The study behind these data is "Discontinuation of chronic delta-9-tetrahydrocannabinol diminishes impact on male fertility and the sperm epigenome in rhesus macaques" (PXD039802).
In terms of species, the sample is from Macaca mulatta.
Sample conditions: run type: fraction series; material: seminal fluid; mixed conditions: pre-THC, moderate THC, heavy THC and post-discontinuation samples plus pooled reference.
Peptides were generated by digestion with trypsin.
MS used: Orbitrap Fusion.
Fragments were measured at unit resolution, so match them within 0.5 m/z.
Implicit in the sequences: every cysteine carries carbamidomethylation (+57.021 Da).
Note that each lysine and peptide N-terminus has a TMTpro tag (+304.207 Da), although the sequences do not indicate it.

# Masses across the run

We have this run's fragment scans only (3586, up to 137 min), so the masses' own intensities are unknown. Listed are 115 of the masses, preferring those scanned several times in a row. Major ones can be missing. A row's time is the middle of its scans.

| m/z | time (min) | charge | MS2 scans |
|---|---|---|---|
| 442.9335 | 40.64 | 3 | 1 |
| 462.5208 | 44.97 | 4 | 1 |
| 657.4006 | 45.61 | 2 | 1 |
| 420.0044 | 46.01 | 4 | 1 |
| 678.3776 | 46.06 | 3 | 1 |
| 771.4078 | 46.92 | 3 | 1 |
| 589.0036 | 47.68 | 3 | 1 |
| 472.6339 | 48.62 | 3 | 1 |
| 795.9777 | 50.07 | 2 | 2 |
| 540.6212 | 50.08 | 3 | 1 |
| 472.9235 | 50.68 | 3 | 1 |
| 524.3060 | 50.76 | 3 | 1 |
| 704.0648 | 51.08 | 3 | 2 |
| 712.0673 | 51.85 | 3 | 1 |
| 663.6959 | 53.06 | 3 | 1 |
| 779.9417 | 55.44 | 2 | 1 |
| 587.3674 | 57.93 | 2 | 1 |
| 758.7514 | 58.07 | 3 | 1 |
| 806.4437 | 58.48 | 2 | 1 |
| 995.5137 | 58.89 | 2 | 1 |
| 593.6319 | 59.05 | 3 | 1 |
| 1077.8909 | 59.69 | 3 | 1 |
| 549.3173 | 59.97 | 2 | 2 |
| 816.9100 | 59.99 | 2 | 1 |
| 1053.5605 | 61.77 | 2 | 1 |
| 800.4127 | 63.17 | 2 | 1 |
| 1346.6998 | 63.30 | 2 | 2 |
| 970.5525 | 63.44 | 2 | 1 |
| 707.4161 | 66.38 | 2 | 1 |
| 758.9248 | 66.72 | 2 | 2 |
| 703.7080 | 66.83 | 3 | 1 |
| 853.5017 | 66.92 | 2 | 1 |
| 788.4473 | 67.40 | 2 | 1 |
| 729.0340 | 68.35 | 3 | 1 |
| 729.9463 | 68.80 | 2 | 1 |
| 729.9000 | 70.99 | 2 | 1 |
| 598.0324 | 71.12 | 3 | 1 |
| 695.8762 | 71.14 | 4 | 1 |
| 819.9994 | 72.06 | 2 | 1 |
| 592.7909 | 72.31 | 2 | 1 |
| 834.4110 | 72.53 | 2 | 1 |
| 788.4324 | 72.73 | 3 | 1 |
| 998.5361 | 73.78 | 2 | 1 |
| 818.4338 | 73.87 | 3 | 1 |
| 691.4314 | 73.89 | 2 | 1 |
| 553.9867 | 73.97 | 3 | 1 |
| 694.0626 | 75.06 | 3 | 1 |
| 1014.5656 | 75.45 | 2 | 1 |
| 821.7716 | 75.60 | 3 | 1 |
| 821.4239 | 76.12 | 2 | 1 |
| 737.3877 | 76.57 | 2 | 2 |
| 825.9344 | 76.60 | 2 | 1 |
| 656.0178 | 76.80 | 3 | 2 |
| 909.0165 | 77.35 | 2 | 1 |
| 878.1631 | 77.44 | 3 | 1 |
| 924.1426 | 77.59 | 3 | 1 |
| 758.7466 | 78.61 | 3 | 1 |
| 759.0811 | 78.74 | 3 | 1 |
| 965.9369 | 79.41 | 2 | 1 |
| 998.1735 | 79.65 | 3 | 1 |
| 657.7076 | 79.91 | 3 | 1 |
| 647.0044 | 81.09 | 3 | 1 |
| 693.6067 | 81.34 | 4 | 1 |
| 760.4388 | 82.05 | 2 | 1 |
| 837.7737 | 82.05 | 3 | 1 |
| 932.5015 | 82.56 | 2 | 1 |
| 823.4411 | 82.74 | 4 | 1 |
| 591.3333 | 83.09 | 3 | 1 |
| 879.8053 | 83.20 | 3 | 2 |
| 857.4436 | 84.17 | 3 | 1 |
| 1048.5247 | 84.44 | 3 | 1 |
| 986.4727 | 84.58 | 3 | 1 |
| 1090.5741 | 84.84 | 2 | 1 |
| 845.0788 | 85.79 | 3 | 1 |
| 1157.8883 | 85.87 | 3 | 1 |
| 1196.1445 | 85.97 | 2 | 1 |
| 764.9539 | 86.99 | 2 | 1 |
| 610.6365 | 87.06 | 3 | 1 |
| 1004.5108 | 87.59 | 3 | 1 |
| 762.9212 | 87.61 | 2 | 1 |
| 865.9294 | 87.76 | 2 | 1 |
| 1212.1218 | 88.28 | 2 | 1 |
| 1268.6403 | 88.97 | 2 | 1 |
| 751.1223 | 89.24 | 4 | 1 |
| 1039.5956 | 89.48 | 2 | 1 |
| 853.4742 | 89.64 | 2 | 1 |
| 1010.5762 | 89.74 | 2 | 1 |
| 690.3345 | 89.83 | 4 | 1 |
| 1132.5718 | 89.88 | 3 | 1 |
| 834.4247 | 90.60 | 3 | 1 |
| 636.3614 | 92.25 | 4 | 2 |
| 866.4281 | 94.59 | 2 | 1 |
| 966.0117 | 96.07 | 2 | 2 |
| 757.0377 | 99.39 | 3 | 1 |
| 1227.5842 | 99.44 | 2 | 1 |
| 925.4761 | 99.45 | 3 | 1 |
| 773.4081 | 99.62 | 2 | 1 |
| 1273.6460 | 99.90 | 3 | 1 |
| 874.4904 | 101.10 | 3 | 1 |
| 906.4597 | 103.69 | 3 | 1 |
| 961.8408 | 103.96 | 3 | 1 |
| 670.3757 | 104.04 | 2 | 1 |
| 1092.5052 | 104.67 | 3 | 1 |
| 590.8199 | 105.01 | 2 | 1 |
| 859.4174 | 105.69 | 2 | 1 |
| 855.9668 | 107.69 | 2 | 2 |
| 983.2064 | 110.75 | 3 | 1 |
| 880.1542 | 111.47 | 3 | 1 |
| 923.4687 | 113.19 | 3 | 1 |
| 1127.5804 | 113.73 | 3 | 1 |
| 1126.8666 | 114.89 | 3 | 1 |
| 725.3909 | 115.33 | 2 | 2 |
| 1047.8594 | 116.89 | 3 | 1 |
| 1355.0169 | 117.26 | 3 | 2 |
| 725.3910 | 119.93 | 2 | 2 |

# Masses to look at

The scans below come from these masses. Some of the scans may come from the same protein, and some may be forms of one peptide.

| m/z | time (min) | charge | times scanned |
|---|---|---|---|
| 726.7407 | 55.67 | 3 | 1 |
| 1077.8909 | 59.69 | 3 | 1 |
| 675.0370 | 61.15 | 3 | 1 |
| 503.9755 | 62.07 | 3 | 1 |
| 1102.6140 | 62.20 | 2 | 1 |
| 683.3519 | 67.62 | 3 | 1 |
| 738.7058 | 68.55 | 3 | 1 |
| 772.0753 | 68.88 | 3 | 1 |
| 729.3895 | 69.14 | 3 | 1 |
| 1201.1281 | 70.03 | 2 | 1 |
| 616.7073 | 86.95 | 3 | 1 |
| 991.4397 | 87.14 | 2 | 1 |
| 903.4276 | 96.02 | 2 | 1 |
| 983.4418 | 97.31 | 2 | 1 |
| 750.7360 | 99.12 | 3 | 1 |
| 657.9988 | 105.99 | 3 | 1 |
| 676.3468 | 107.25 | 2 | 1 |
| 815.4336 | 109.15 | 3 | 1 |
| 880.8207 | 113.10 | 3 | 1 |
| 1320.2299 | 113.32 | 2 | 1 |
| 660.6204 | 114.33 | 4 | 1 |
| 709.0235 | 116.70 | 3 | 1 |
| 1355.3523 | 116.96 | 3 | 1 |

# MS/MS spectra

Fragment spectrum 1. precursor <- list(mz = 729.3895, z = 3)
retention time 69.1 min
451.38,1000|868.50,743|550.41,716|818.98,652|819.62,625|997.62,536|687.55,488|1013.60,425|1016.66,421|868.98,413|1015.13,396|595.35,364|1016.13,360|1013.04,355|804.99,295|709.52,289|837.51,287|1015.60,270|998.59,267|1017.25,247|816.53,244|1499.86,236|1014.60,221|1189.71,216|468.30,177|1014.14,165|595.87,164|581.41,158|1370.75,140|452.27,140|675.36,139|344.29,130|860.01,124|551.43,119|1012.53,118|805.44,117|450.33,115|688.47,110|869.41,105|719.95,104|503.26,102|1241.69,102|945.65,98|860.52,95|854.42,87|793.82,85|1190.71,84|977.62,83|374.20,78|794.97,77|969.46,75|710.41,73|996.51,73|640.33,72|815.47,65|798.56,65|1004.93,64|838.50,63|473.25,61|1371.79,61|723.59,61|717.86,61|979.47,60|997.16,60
Call: YLQQCPFEEHVK
Confidence in the match: 99%
Protein: Albumin (ALB, Q28522)
Annotated peaks: 344.29 y3++, 451.38 y1, 452.27 y1 13C, 468.30 b1, 473.25 y5++, 550.41 y2, 551.43 y2 13C, 581.41 b2, 595.35 y7++, 675.36 y8++, 687.55 y3, 688.47 y3 13C, 709.52 b3, 710.41 b3 13C, 723.59 prec-H2O+++, 798.56 y4-H2O, 816.53 y4, 818.98 b10++, 837.51 b4, 838.50 b4 13C, 868.50 b11++, 945.65 y5, 979.47 b5-H2O, 997.62 b5, 998.59 b5 13C, 1189.71 y7, 1190.71 y7 13C, 1241.69 b7, 1370.75 b8, 1371.79 b8 13C, 1499.86 b9

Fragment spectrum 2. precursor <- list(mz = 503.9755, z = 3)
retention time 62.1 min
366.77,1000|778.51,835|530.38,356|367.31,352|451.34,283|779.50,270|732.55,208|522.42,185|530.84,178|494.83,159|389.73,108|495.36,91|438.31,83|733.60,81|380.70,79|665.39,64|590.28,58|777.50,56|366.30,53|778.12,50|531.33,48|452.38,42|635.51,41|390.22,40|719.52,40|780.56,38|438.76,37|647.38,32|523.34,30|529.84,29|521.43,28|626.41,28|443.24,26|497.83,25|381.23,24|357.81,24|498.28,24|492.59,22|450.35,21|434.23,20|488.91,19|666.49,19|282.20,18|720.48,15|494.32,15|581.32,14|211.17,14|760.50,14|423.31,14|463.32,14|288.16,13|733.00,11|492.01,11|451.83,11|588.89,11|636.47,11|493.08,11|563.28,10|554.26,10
Call: DGSTIPIAK
Confidence in the match: 99%
Protein: Carnosine dipeptidase 1 (CNDP1, A0A1D5RC16)
Annotated peaks: 366.77 y4++, 389.73 b5++, 438.31 b6++, 451.34 y1, 494.83 b7++, 522.42 y2, 523.34 y2 13C, 530.38 b8++, 635.51 y3, 636.47 y3 13C, 647.38 b4-H2O, 665.39 b4, 666.49 b4 13C, 732.55 y4, 778.51 b5, 779.50 b5 13C

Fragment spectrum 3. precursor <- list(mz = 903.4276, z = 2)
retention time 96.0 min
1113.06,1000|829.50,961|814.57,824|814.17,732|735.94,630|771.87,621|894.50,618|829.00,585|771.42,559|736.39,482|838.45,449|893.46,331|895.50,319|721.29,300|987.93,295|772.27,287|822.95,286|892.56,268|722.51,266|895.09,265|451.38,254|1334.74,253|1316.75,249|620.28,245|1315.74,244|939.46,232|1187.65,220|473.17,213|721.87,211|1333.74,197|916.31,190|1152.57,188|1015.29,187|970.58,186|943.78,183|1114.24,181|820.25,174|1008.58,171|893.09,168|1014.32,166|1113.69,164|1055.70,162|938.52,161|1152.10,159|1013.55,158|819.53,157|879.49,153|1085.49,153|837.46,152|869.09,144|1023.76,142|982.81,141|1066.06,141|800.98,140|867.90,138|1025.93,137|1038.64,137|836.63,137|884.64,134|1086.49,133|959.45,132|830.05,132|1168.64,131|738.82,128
Call: AFNAETFTFHADM
Confidence in the match: 99%
Protein: Albumin (ALB, Q28522)
Annotated peaks: 473.17 y4, 620.28 y5 or b3-NH3, 721.29 y6, 735.94 b10++, 771.42 b11++, 819.53 b5-H2O, 829.00 b12++, 837.46 b5, 894.50 prec-H2O++, 938.52 b6, 1085.49 b7, 1086.49 b7 13C, 1168.64 b8-H2O, 1315.74 b9-H2O, 1333.74 b9

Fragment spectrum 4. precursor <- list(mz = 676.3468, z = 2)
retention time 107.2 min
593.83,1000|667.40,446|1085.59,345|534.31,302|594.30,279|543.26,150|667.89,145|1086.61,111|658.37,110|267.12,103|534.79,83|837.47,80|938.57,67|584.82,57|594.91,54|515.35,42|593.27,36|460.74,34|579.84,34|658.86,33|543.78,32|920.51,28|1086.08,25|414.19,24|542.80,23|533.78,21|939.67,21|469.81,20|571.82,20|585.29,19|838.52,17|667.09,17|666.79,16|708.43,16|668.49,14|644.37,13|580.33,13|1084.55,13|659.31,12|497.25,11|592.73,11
Against scan 3, this peptide measures about 454.16 Da lighter. Shared peaks include that scan's b5, b6 and b7. Shifted by that mass: scan 3's y6 to 267.12 (y2 here).
Call: AFNAETFTF
Confidence in the match: 99%
Protein: Albumin (ALB, Q28522)
Annotated peaks: 267.12 y2, 414.19 y3, 497.25 y4-H2O, 515.35 y4, 667.40 prec-H2O++, 708.43 b4, 837.47 b5, 838.52 b5 13C, 920.51 b6-H2O, 938.57 b6, 939.67 b6 13C, 1085.59 b7

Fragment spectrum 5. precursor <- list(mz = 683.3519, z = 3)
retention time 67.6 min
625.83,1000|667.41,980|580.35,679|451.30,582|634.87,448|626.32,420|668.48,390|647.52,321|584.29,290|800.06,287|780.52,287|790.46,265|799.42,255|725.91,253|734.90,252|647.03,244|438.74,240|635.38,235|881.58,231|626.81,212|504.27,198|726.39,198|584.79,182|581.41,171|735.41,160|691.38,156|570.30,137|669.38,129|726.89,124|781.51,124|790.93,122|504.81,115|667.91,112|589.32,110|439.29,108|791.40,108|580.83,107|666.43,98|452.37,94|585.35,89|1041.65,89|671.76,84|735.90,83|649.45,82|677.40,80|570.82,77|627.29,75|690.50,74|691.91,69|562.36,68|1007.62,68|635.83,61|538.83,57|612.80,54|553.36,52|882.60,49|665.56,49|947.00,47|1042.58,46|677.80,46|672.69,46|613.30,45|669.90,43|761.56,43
Call: TFHADMCTLSEK
Confidence in the match: 99%
Protein: Albumin (ALB, Q28522)
Annotated peaks: 438.74 b5++, 451.30 y1, 452.37 y1 13C, 504.27 b6++, 553.36 b2, 562.36 y2-H2O, 580.35 y2, 584.29 b7++, 625.83 b8-H2O++, 634.87 b8++, 649.45 y3-H2O, 667.41 y3, 690.50 b3, 691.38 b9++, 725.91 b10-H2O++, 734.90 b10++, 761.56 b4, 780.52 y4, 781.51 y4 13C, 790.46 b11-H2O++, 799.42 b11++, 881.58 y5, 882.60 y5 13C, 1007.62 b6, 1041.65 y6, 1042.58 y6 13C

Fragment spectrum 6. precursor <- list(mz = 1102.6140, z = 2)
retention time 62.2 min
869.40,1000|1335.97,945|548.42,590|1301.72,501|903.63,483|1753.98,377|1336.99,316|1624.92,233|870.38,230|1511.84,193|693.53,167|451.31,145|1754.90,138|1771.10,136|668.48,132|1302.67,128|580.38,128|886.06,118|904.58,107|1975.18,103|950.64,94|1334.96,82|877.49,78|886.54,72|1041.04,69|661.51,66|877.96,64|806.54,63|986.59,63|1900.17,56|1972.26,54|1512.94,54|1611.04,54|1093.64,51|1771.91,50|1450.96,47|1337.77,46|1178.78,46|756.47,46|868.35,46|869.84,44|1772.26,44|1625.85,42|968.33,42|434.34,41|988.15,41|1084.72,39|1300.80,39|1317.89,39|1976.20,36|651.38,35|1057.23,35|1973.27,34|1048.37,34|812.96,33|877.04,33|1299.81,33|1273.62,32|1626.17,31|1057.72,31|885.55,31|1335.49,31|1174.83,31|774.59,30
Call: ECCDKPLLEK
Confidence in the match: 99%
Protein: Albumin (ALB, Q28522)
Annotated peaks: 451.31 y1, 580.38 y2, 651.38 b5++, 668.48 y6++, 693.53 y3, 756.47 b7++, 806.54 y4, 812.96 b8++, 869.40 b4, 877.04 y9-H2O++, 885.55 y5-H2O, 886.06 y9++, 903.63 y5, 904.58 y5 13C, 1093.64 prec-H2O++, 1273.62 a5, 1301.72 b5, 1302.67 b5 13C, 1317.89 y6-H2O, 1335.97 y6, 1336.99 y6 13C, 1450.96 y7, 1511.84 b7, 1512.94 b7 13C, 1611.04 y8, 1624.92 b8, 1625.85 b8 13C, 1753.98 b9, 1754.90 b9 13C, 1771.10 y9, 1771.91 y9 13C

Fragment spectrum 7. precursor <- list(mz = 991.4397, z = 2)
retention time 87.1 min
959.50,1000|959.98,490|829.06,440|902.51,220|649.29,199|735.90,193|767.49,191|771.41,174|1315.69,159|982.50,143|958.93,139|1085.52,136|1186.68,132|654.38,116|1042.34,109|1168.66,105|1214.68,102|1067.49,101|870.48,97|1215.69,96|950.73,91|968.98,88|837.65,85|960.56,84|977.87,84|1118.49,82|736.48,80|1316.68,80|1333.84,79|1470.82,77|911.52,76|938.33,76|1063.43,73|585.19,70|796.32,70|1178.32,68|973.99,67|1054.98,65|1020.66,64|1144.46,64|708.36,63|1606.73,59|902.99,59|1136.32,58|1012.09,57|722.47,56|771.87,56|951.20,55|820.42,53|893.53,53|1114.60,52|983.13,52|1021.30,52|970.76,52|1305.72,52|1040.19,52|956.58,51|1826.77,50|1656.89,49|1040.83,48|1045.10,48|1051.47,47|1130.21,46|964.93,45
Against scan 3, the neutral mass is about 176.02 Da heavier. The peaks in common include scan 3's b5, b7, b9, b10++, b11++ and b12++. Shifted by that mass: that scan's y4 to 649.29 (y5 here).
Call: AFNAETFTFHADM(ox)C
Confidence in the match: 99%
Protein: Albumin (ALB, Q28522)
Annotated peaks: 649.29 y5, 708.36 b4, 735.90 b10++, 771.41 b11++, 796.32 y6, 820.42 b5-NH3, 829.06 b12++, 837.65 b5, 902.51 b13++, 982.50 prec-H2O++, 1067.49 b7-H2O, 1085.52 b7, 1168.66 b8-H2O, 1186.68 b8, 1305.72 a9, 1315.69 b9-H2O, 1333.84 b9, 1470.82 b10, 1606.73 y13, 1656.89 b12

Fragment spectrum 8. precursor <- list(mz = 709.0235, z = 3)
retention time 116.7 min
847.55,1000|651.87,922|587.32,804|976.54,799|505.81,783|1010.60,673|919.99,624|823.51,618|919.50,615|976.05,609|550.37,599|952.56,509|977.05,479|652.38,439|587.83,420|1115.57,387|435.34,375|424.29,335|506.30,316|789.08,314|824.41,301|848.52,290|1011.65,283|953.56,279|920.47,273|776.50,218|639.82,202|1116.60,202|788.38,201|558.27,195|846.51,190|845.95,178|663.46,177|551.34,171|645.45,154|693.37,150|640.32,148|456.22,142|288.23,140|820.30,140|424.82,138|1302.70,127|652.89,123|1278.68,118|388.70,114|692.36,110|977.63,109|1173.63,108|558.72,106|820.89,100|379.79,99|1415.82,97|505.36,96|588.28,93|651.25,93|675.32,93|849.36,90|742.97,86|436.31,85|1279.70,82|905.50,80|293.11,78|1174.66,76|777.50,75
Call: EAGTLAYYEICDFLR
Confidence in the match: 99%
Protein: Chitinase-3-like protein 1 (EGK_01783, A0A8J8YDZ9)
Annotated peaks: 288.23 y2, 435.34 y3, 436.31 y3 13C, 505.36 b2, 505.81 b7++, 550.37 y4, 551.34 y4 13C, 558.27 y8++, 587.32 b8++, 639.82 y9++, 645.45 b4-H2O, 651.87 b9++, 663.46 b4, 675.32 y10++, 692.36 y5-H2O, 693.37 y5-NH3, 776.50 b5, 777.50 b5 13C, 788.38 b11++, 823.51 y6, 824.41 y6 13C, 845.95 b12++, 847.55 b6, 848.52 b6 13C, 919.50 b13++, 952.56 y7, 953.56 y7 13C, 976.05 b14++, 1010.60 b7, 1011.65 b7 13C, 1115.57 y8, 1116.60 y8 13C, 1173.63 b8, 1174.66 b8 13C, 1278.68 y9, 1279.70 y9 13C, 1302.70 b9, 1415.82 b10

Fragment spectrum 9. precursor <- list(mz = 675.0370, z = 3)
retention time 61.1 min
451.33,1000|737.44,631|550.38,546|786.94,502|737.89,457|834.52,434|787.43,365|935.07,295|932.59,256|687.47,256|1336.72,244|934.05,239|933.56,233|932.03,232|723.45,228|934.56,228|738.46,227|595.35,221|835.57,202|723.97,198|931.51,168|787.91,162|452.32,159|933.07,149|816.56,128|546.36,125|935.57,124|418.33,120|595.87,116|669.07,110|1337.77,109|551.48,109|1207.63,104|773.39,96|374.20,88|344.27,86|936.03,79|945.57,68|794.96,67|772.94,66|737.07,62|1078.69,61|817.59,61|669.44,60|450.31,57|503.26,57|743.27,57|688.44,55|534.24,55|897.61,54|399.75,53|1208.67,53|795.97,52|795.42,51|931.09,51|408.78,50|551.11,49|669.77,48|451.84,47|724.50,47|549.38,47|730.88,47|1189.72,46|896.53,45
Relative to scan 1, the neutral mass is about 163.06 Da lighter. Recurring here: that scan's y1, y2, y3, y3++, y4, y5 and y7. Moved by the same mass: scan 1's b2 to 418.33 (b1 here), b3 to 546.36 (b2 here), b5 to 834.52 (b4 here), b7 to 1078.69 (b6 here), b8 to 1207.63 (b7 here).
Call: LQQCPFEEHVK
Confidence in the match: 99%
Protein: Albumin (ALB, Q28522)
Annotated peaks: 344.27 y3++, 408.78 y4++, 418.33 b1, 451.33 y1, 546.36 b2, 550.38 y2, 595.35 y7++ or b7-H2O++, 687.47 y3, 688.44 y3 13C, 737.44 b9++, 786.94 b10++, 816.56 y4, 817.59 y4 13C, 834.52 b4, 835.57 b4 13C, 931.51 b5, 945.57 y5, 1078.69 b6, 1189.72 y7, 1207.63 b7, 1208.67 b7 13C, 1336.72 b8, 1337.77 b8 13C

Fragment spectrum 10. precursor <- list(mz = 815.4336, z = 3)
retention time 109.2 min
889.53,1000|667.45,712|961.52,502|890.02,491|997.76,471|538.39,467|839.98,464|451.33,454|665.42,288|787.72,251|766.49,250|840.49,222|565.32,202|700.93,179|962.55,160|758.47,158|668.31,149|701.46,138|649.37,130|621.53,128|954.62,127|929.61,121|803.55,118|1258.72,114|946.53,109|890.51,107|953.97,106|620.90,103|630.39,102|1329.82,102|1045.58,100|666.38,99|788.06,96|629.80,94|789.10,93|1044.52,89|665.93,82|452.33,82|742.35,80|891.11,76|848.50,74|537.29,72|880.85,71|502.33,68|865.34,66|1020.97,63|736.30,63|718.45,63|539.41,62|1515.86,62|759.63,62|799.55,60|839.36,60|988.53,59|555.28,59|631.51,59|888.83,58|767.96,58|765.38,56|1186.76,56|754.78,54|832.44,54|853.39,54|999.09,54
Call: EMPADLPSLAADYVESK
Confidence in the match: 99%
Protein: Albumin (ALB, Q28522)
Annotated peaks: 451.33 y1, 452.33 y1 13C, 537.29 a2, 538.39 y2, 539.41 y2 13C, 565.32 b2, 620.90 b9-H2O++, 629.80 b9++, 649.37 y3-H2O, 665.42 b10++, 667.45 y3, 668.31 y3 13C, 700.93 b11++, 742.35 y11++, 758.47 b12++, 766.49 y4, 839.98 b13++, 848.50 b5, 889.53 b14++, 929.61 y5, 953.97 b15++, 961.52 b6, 962.55 b6 13C, 988.53 b16-H2O++, 997.76 b16++, 1044.52 y6, 1186.76 y8, 1258.72 b9, 1329.82 b10, 1515.86 b12

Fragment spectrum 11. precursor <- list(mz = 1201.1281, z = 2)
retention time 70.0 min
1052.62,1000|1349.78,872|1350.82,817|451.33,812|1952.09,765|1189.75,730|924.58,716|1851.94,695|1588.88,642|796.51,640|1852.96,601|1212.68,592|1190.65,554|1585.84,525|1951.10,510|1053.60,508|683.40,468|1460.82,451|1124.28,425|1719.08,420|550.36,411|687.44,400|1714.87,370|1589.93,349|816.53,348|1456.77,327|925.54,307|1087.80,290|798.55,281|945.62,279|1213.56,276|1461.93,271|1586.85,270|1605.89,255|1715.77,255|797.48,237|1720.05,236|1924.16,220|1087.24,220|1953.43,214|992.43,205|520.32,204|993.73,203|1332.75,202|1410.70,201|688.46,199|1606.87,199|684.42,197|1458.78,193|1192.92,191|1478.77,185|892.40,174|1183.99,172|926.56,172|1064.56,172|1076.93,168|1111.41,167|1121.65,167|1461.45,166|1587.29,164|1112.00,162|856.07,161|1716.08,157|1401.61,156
Compared with scan 1, the neutral mass is about 215.09 Da heavier. Shared peaks include scan 1's y1, y2, y3, y4, y5 and y7. Shifted by that mass: that scan's b1 to 683.40 (b3 here), b2 to 796.51 (b4 here), b3 to 924.58 (b5 here), b4 to 1052.62 (b6 here), b5 to 1212.68 (b7 here).
Call: SQYLQQCPFEEHVK
Confidence in the match: 99%
Protein: Albumin (ALB, Q28522)
Annotated peaks: 451.33 y1, 520.32 b2, 550.36 y2, 683.40 b3, 684.42 b3 13C, 687.44 y3, 688.46 y3 13C, 796.51 b4, 797.48 b4 13C, 798.55 y4-H2O, 816.53 y4, 924.58 b5, 925.54 b5 13C, 945.62 y5, 1052.62 b6, 1053.60 b6 13C, 1189.75 y7, 1190.65 y7 13C, 1212.68 b7, 1213.56 b7 13C, 1332.75 y8-NH3, 1349.78 y8, 1350.82 y8 13C, 1456.77 b9, 1460.82 y9-NH3, 1585.84 b10, 1586.85 b10 13C, 1588.88 y10-NH3, 1589.93 y10-NH3 13C, 1605.89 y10, 1606.87 y10 13C, 1714.87 b11, 1715.77 b11 13C, 1719.08 y11, 1720.05 y11 13C, 1851.94 b12, 1852.96 b12 13C, 1951.10 b13

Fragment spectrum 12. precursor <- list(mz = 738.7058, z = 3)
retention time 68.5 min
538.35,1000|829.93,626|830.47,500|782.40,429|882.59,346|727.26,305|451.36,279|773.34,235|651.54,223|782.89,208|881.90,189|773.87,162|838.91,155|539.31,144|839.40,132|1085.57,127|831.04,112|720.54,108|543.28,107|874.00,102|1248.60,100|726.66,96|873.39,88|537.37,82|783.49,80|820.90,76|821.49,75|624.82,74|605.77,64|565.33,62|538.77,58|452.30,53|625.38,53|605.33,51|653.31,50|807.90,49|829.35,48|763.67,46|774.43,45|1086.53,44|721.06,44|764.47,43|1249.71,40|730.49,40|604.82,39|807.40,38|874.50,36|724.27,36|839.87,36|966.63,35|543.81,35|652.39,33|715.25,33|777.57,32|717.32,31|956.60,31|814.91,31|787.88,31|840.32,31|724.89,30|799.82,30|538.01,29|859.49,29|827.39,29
Call: FCETNEYGGNSLSK
Confidence in the match: 99%
Protein: Epididymal sperm-binding protein 1 (ELSPBP1, D1YSI4)
Annotated peaks: 451.36 y1, 538.35 y2, 543.28 b6++, 565.33 y8++, 624.82 b7++, 651.54 y3, 652.39 y3 13C, 653.31 b8++, 720.54 y4-H2O, 773.34 b11-H2O++, 782.40 b11++, 829.93 b12-H2O++, 838.91 b12++, 881.90 y13++, 882.59 b13++, 956.60 b5, 966.63 y7, 1085.57 b6, 1086.53 b6 13C, 1248.60 b7, 1249.71 b7 13C

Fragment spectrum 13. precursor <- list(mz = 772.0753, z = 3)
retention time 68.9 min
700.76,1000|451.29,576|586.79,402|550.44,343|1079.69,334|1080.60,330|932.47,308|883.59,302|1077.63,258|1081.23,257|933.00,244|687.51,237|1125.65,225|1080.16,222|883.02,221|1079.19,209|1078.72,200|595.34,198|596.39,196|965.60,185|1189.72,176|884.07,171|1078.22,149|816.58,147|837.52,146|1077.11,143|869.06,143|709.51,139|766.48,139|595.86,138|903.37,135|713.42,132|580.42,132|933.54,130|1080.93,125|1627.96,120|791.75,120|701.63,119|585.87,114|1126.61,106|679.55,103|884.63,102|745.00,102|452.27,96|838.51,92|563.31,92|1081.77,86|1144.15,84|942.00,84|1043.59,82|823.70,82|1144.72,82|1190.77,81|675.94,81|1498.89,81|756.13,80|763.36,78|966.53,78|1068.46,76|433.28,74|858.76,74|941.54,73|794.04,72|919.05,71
Compared with scan 11, the neutral mass is about 87.04 Da lighter. Shared peaks include scan 11's y1, y2, y3, y4 and y7. Shifted by that mass: scan 11's b2 to 433.28 (b1 here), b4 to 709.51 (b3 here), b5 to 837.52 (b4 here), b6 to 965.60 (b5 here), b7 to 1125.65 (b6 here).
Call: QYLQQCPFEEHVK
Confidence in the match: 99%
Protein: Albumin (ALB, Q28522)
Annotated peaks: 433.28 b1, 451.29 y1, 452.27 y1 13C, 550.44 y2, 563.31 b6++, 595.34 y7++, 687.51 y3, 709.51 b3, 766.48 prec-H2O+++, 816.58 y4, 837.52 b4, 838.51 b4 13C, 883.02 b11++, 932.47 b12++, 941.54 y12++, 965.60 b5, 966.53 b5 13C, 1125.65 b6, 1126.61 b6 13C, 1189.72 y7, 1190.77 y7 13C, 1498.89 b9, 1627.96 b10

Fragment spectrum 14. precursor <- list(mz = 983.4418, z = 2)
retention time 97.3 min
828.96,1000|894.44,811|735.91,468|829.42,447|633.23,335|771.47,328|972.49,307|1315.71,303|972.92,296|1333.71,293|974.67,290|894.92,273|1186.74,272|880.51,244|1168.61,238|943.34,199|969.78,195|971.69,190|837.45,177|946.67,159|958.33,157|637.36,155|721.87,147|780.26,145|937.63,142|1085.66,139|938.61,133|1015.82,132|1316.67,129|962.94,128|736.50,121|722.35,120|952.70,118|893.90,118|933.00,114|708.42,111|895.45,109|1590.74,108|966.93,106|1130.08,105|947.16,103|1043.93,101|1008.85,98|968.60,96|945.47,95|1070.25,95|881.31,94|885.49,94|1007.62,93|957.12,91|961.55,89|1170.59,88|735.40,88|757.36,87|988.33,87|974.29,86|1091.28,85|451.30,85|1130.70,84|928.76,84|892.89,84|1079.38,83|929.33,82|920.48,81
Against scan 7, the neutral mass is about 16.00 Da lighter. Shared peaks include scan 7's b4, b5, b7, b8, b9, b10++, b11++ and b12++. Shifted by that mass, divided by the ion's charge: that scan's b13++ to 894.44, y5 to 633.23, y6 to 780.26, y13 to 1590.74.
Call: AFNAETFTFHADMC
Confidence in the match: 99%
Protein: Albumin (ALB, Q28522)
Annotated peaks: 633.23 y5, 637.36 b3, 708.42 b4, 722.35 y12++, 735.91 b10++, 771.47 b11++, 780.26 y6, 828.96 b12++, 837.45 b5, 881.31 y7, 894.44 b13++, 920.48 b6-H2O, 974.67 prec-H2O++, 1085.66 b7, 1168.61 b8-H2O, 1186.74 b8, 1315.71 b9-H2O, 1333.71 b9, 1590.74 y13

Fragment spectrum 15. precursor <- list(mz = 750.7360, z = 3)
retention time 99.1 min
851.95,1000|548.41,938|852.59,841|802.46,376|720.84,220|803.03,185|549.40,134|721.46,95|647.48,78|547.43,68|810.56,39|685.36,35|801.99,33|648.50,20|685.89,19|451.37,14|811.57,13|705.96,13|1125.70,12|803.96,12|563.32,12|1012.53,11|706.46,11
Call: CFSALELDEAYVPK
Confidence in the match: 90%
Protein: Albumin (ALB, Q28522)
Annotated peaks: 451.37 y1, 548.41 y2, 549.40 y2 13C, 647.48 y3, 648.50 y3 13C, 685.36 b9++, 720.84 b10++, 802.46 b11++, 810.56 y4, 811.57 y4 13C, 851.95 b12++, 1012.53 b6

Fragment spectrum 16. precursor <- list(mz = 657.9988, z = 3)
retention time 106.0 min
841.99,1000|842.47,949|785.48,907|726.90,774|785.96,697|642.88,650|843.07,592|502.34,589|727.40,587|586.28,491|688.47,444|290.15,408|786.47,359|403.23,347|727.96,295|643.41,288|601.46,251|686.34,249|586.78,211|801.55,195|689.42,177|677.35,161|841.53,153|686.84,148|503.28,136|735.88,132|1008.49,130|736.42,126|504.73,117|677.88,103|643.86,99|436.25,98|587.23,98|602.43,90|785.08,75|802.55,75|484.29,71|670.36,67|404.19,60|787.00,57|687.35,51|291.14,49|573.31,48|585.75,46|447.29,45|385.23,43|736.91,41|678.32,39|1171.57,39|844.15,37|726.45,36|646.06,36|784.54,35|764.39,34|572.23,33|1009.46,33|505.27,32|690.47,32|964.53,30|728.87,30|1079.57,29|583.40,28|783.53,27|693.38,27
Call: MPCAEDYLSVVLN(deam)R
Confidence in the match: 95%
Protein: Albumin (ALB, Q28522)
Annotated peaks: 290.15 y2, 385.23 y3-H2O, 403.23 y3, 404.19 y3 13C, 436.25 b1, 484.29 y4-H2O, 502.34 y4, 503.28 y4 13C, 504.73 b6++, 583.40 y5-H2O, 586.28 b7++, 601.46 y5, 602.43 y5 13C, 642.88 b8++, 670.36 y6-H2O, 677.35 b9-H2O++, 686.34 b9++, 688.47 y6, 689.42 y6 13C, 693.38 b3, 726.90 b10-H2O++, 735.88 b10++, 764.39 b4, 783.53 y7-H2O, 784.54 y7-NH3, 785.48 b11++, 801.55 y7, 802.55 y7 13C, 841.99 b12++, 964.53 y8, 1008.49 b6, 1009.46 b6 13C, 1079.57 y9, 1171.57 b7

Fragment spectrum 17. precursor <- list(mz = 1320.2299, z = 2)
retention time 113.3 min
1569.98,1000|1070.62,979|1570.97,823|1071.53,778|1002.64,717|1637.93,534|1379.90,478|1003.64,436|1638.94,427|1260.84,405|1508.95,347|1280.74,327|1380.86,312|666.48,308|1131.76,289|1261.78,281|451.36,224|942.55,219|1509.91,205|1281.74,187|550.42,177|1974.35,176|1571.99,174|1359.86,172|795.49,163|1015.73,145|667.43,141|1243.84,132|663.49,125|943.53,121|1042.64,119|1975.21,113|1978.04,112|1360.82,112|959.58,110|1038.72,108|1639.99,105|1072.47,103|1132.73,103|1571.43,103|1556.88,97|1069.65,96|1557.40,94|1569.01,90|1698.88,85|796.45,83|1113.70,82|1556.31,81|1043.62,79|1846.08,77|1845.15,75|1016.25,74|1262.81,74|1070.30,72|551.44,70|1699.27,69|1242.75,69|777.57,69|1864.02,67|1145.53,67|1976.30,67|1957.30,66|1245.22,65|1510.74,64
Call: VFDEFQPLVEEPQNLVK
Confidence in the match: 99%
Protein: Albumin (ALB, Q28522)
Annotated peaks: 451.36 y1, 550.42 y2, 551.44 b2, 663.49 y3, 666.48 b3, 667.43 b3 13C, 795.49 b4, 796.45 b4 13C, 942.55 b5, 943.53 b5 13C, 1002.64 y6, 1003.64 y6 13C, 1042.64 a6, 1070.62 b6, 1071.53 b6 13C, 1113.70 y7-H2O, 1131.76 y7, 1132.73 y7 13C, 1242.75 y8-H2O, 1243.84 y8-NH3, 1260.84 y8, 1261.78 y8 13C, 1280.74 b8, 1281.74 b8 13C, 1359.86 y9, 1360.82 y9 13C, 1379.90 b9, 1380.86 b9 13C, 1508.95 b10, 1509.91 b10 13C, 1569.98 y11, 1570.97 y11 13C, 1637.93 b11, 1638.94 b11 13C, 1845.15 y13, 1974.35 y14, 1975.21 y14 13C

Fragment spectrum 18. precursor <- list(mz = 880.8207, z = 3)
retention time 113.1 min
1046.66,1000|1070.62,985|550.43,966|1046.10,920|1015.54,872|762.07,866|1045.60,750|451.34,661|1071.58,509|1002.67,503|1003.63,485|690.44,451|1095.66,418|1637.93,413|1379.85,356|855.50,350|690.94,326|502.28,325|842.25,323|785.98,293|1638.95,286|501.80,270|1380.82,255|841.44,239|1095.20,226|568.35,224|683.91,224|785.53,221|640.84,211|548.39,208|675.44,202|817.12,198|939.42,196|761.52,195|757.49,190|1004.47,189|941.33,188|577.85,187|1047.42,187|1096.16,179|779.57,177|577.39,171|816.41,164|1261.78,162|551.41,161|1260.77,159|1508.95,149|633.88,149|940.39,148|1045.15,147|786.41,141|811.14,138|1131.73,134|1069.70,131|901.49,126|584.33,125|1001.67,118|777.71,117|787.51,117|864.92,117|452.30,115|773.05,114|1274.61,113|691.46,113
Call: VFDEFQPLVEEPQNLVK with an M+1 precursor
Confidence in the match: 40%
Other candidates: VFDEFQPLVEEPQN(deam)LVK (30%); VFDEFQPLVEEPQ(deam)NLVK (20%); other (10%)
Protein: Albumin (ALB, Q28522)
Annotated peaks (first sequence): 451.34 y1, 452.30 y1 13C, 550.43 y2, 640.84 b8++, 690.44 b9++, 777.71 y4, 785.53 y11++, 1002.67 y6, 1045.15 y15++, 1070.62 b6, 1071.58 b6 13C, 1095.20 b16++, 1131.73 y7, 1260.77 y8, 1379.85 b9, 1380.82 b9 13C, 1508.95 b10, 1637.93 b11, 1638.95 b11 13C

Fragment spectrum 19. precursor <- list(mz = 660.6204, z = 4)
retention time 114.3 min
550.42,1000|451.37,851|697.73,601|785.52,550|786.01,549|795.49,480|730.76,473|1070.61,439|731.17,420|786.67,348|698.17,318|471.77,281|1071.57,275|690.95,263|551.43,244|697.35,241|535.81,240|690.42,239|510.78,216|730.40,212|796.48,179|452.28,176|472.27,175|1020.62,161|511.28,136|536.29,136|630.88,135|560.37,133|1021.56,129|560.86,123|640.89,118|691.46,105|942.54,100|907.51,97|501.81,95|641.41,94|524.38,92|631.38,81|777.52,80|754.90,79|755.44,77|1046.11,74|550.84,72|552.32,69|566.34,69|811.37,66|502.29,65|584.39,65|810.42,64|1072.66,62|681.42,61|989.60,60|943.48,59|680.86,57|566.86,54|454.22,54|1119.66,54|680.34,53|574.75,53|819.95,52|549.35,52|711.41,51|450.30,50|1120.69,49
The same neutral mass as scan 17, in a different charge state. Shared peaks include scan 17's b4, b5, b6, y1 and y2.
Call: VFDEFQPLVEEPQNLVK
Confidence in the match: 99%
Protein: Albumin (ALB, Q28522)
Annotated peaks: 451.37 y1, 452.28 y1 13C, 550.42 y2, 630.88 y8++, 640.89 b8++, 681.42 b9-H2O++, 690.42 b9++, 754.90 b10++, 785.52 y11++, 795.49 b4, 796.48 b4 13C, 810.42 b11-H2O++, 942.54 b5, 943.48 b5 13C, 1070.61 b6, 1071.57 b6 13C

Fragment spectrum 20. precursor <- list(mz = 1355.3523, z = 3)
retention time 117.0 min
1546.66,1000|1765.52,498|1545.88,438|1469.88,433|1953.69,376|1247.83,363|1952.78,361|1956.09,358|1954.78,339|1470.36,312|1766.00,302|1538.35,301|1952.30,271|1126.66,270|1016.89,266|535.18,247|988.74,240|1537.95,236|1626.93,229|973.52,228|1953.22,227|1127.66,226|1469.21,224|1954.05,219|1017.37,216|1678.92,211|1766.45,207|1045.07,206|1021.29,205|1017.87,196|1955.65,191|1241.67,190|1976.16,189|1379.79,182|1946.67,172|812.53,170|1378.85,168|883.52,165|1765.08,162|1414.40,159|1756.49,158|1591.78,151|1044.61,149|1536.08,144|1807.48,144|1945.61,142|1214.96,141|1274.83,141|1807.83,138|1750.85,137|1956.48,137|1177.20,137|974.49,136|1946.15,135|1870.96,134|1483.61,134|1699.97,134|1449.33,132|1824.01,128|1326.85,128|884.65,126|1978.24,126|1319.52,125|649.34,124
Call: DDNPN(deam)LPPLVRPEVDVMCTAFHDNEATFLK
Confidence in the match: 30%
Other candidates: DDN(deam)PNLPPLVRPEVDVMCTAFHDNEATFLK (10%); other (60%)
Too few site-determining ions to place the modification firmly.
Protein: Albumin (ALB, Q28522), if the peptide is right
Annotated peaks (first sequence): 535.18 b2, 649.34 b3, 812.53 y4, 883.52 y5, 1044.61 y15++, 1126.66 y7, 1127.66 y7 13C, 1241.67 y8, 1378.85 y9, 1379.79 y9 13C, 1469.88 b23++, 1545.88 y24++, 1626.93 b26++, 1750.85 b28++, 1756.49 y28-H2O++, 1765.52 y28++, 1807.48 b29++

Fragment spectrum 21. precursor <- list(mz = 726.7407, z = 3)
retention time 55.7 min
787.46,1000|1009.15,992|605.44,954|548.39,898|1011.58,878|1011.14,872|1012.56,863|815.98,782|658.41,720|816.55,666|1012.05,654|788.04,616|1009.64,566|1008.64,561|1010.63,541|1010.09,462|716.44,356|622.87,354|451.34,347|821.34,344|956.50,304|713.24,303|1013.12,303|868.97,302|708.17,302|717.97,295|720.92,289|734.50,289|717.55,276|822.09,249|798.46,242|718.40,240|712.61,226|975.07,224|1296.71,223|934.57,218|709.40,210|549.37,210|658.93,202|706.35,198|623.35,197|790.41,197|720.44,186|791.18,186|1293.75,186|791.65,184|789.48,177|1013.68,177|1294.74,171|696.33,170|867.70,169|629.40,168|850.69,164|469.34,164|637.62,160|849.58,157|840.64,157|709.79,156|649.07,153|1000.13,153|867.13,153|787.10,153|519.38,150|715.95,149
Call: KEACFAEEGPK
Confidence in the match: 99%
Protein: Albumin (ALB, Q28522)
Annotated peaks: 451.34 y1, 469.34 b3++, 548.39 y2, 549.37 y2 13C, 605.44 y3, 622.87 b5++, 658.41 b6++, 720.92 prec-H2O+++, 734.50 y4, 787.46 b8++, 815.98 b9++, 849.58 b2-NH3, 934.57 y6

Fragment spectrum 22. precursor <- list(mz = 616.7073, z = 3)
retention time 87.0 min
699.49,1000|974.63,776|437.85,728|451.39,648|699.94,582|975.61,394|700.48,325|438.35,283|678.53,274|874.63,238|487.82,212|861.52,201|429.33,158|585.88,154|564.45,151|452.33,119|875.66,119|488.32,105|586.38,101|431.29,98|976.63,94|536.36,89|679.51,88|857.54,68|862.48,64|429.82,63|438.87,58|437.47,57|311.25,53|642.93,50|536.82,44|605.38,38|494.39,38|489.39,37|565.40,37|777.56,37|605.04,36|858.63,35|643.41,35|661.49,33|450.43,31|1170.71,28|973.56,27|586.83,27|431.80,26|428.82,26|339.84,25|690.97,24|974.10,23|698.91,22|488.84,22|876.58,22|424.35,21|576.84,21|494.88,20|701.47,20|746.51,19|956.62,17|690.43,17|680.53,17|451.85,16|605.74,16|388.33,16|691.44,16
Call: ALEQDLPVNIK
Confidence in the match: 99%
Protein: Carnosine dipeptidase 1 (CNDP1, A0A1D5RC16)
Annotated peaks: 339.84 y3++, 431.29 b5++, 437.85 y5++, 451.39 y1, 487.82 b6++, 494.39 y6++, 536.36 b7++, 564.45 y2, 565.40 y2 13C, 576.84 b8-H2O++, 585.88 b8++, 642.93 b9++, 661.49 y3-NH3, 678.53 y3, 679.51 y3 13C, 699.49 b10++, 746.51 b4, 777.56 y4, 861.52 b5, 862.48 b5 13C, 874.63 y5, 875.66 y5 13C, 974.63 b6, 975.61 b6 13C, 1170.71 b8

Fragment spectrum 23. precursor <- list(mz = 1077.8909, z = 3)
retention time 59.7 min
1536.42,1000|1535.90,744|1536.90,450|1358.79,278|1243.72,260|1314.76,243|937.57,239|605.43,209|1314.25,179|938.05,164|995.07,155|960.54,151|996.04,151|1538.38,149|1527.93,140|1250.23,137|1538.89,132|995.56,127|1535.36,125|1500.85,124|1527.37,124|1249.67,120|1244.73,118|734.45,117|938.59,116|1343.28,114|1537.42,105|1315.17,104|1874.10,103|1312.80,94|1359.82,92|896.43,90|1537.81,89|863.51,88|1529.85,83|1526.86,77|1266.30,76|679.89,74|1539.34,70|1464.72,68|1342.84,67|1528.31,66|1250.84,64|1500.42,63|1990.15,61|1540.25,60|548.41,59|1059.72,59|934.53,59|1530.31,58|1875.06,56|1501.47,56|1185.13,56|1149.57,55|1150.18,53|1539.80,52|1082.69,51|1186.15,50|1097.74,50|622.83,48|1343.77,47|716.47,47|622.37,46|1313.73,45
Against scan 21, the neutral mass is about 1053.45 Da heavier. The peaks in common include scan 21's y2, y3, y4 and y6. Shifted by that mass, divided by the ion's charge: scan 21's b5++ to 1149.57 (b11++ here), b6++ to 1185.13 (b12++ here), b8++ to 1314.25 (b14++ here), b9++ to 1342.84 (b15++ here).
Call: CCKADDKEACFAEEGPK
Confidence in the match: 99%
Protein: Albumin (ALB, Q28522)
Annotated peaks: 548.41 y2, 605.43 y3, 622.37 b5++, 679.89 b6++, 716.47 y4-H2O, 734.45 y4, 863.51 y5, 896.43 b7++, 934.53 y6, 937.57 y11++, 960.54 b8++, 995.07 y12++, 1149.57 b11++, 1185.13 b12++, 1243.72 b5, 1244.73 b5 13C, 1249.67 b13++, 1312.80 y9, 1313.73 y9 13C, 1314.25 b14++, 1342.84 b15++, 1358.79 b6, 1359.82 b6 13C, 1874.10 y11, 1875.06 y11 13C

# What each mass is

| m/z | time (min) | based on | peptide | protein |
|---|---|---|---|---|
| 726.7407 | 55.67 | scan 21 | KEACFAEEGPK | ALB |
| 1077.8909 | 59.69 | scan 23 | CCKADDKEACFAEEGPK | ALB |
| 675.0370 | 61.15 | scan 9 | LQQCPFEEHVK | ALB |
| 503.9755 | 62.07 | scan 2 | DGSTIPIAK | CNDP1 |
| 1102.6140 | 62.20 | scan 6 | ECCDKPLLEK | ALB |
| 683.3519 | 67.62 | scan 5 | TFHADMCTLSEK | ALB |
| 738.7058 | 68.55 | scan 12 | FCETNEYGGNSLSK | ELSPBP1 |
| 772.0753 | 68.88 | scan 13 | QYLQQCPFEEHVK | ALB |
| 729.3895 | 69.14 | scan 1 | YLQQCPFEEHVK | ALB |
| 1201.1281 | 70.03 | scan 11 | SQYLQQCPFEEHVK | ALB |
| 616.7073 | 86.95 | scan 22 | ALEQDLPVNIK | CNDP1 |
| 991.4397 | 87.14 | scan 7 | AFNAETFTFHADM(ox)C | ALB |
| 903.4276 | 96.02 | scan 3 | AFNAETFTFHADM | ALB |
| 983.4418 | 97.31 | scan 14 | AFNAETFTFHADMC | ALB |
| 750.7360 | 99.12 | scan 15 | CFSALELDEAYVPK | ALB |
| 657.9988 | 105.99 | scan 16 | MPCAEDYLSVVLN(deam)R | ALB |
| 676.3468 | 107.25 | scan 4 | AFNAETFTF | ALB |
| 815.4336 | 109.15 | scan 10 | EMPADLPSLAADYVESK | ALB |
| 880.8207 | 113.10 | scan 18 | VFDEFQPLVEEPQNLVK with an M+1 precursor (modification uncertain) | ALB |
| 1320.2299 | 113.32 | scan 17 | VFDEFQPLVEEPQNLVK | ALB |
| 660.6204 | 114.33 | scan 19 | VFDEFQPLVEEPQNLVK | ALB |
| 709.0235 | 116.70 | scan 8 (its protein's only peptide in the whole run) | EAGTLAYYEICDFLR | Chitinase-3-like protein 1 (A0A8J8YDZ9) (rests on one peptide) |
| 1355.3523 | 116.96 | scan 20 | DDNPN(deam)LPPLVRPEVDVMCTAFHDNEATFLK (only a guess) | ALB, if the peptide is right |

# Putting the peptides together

- Scans 1, 3, 4, 5, 6, 7, 9, 10, 11, 13, 14, 15, 16, 17, 18, 19, 21 and 23: 15 peptides of Albumin (ALB, Q28522). These scans cover residues 44-57, 293-302, 313-329, 389-405, 462-475, 503-535 and 574-590 of its 600 residues. Scan 20 may belong here too.
- Scans 2 and 22: 2 peptides of Carnosine dipeptidase 1 (CNDP1, A0A1D5RC16). These scans cover residues 187-197 and 452-460 of its 512 residues.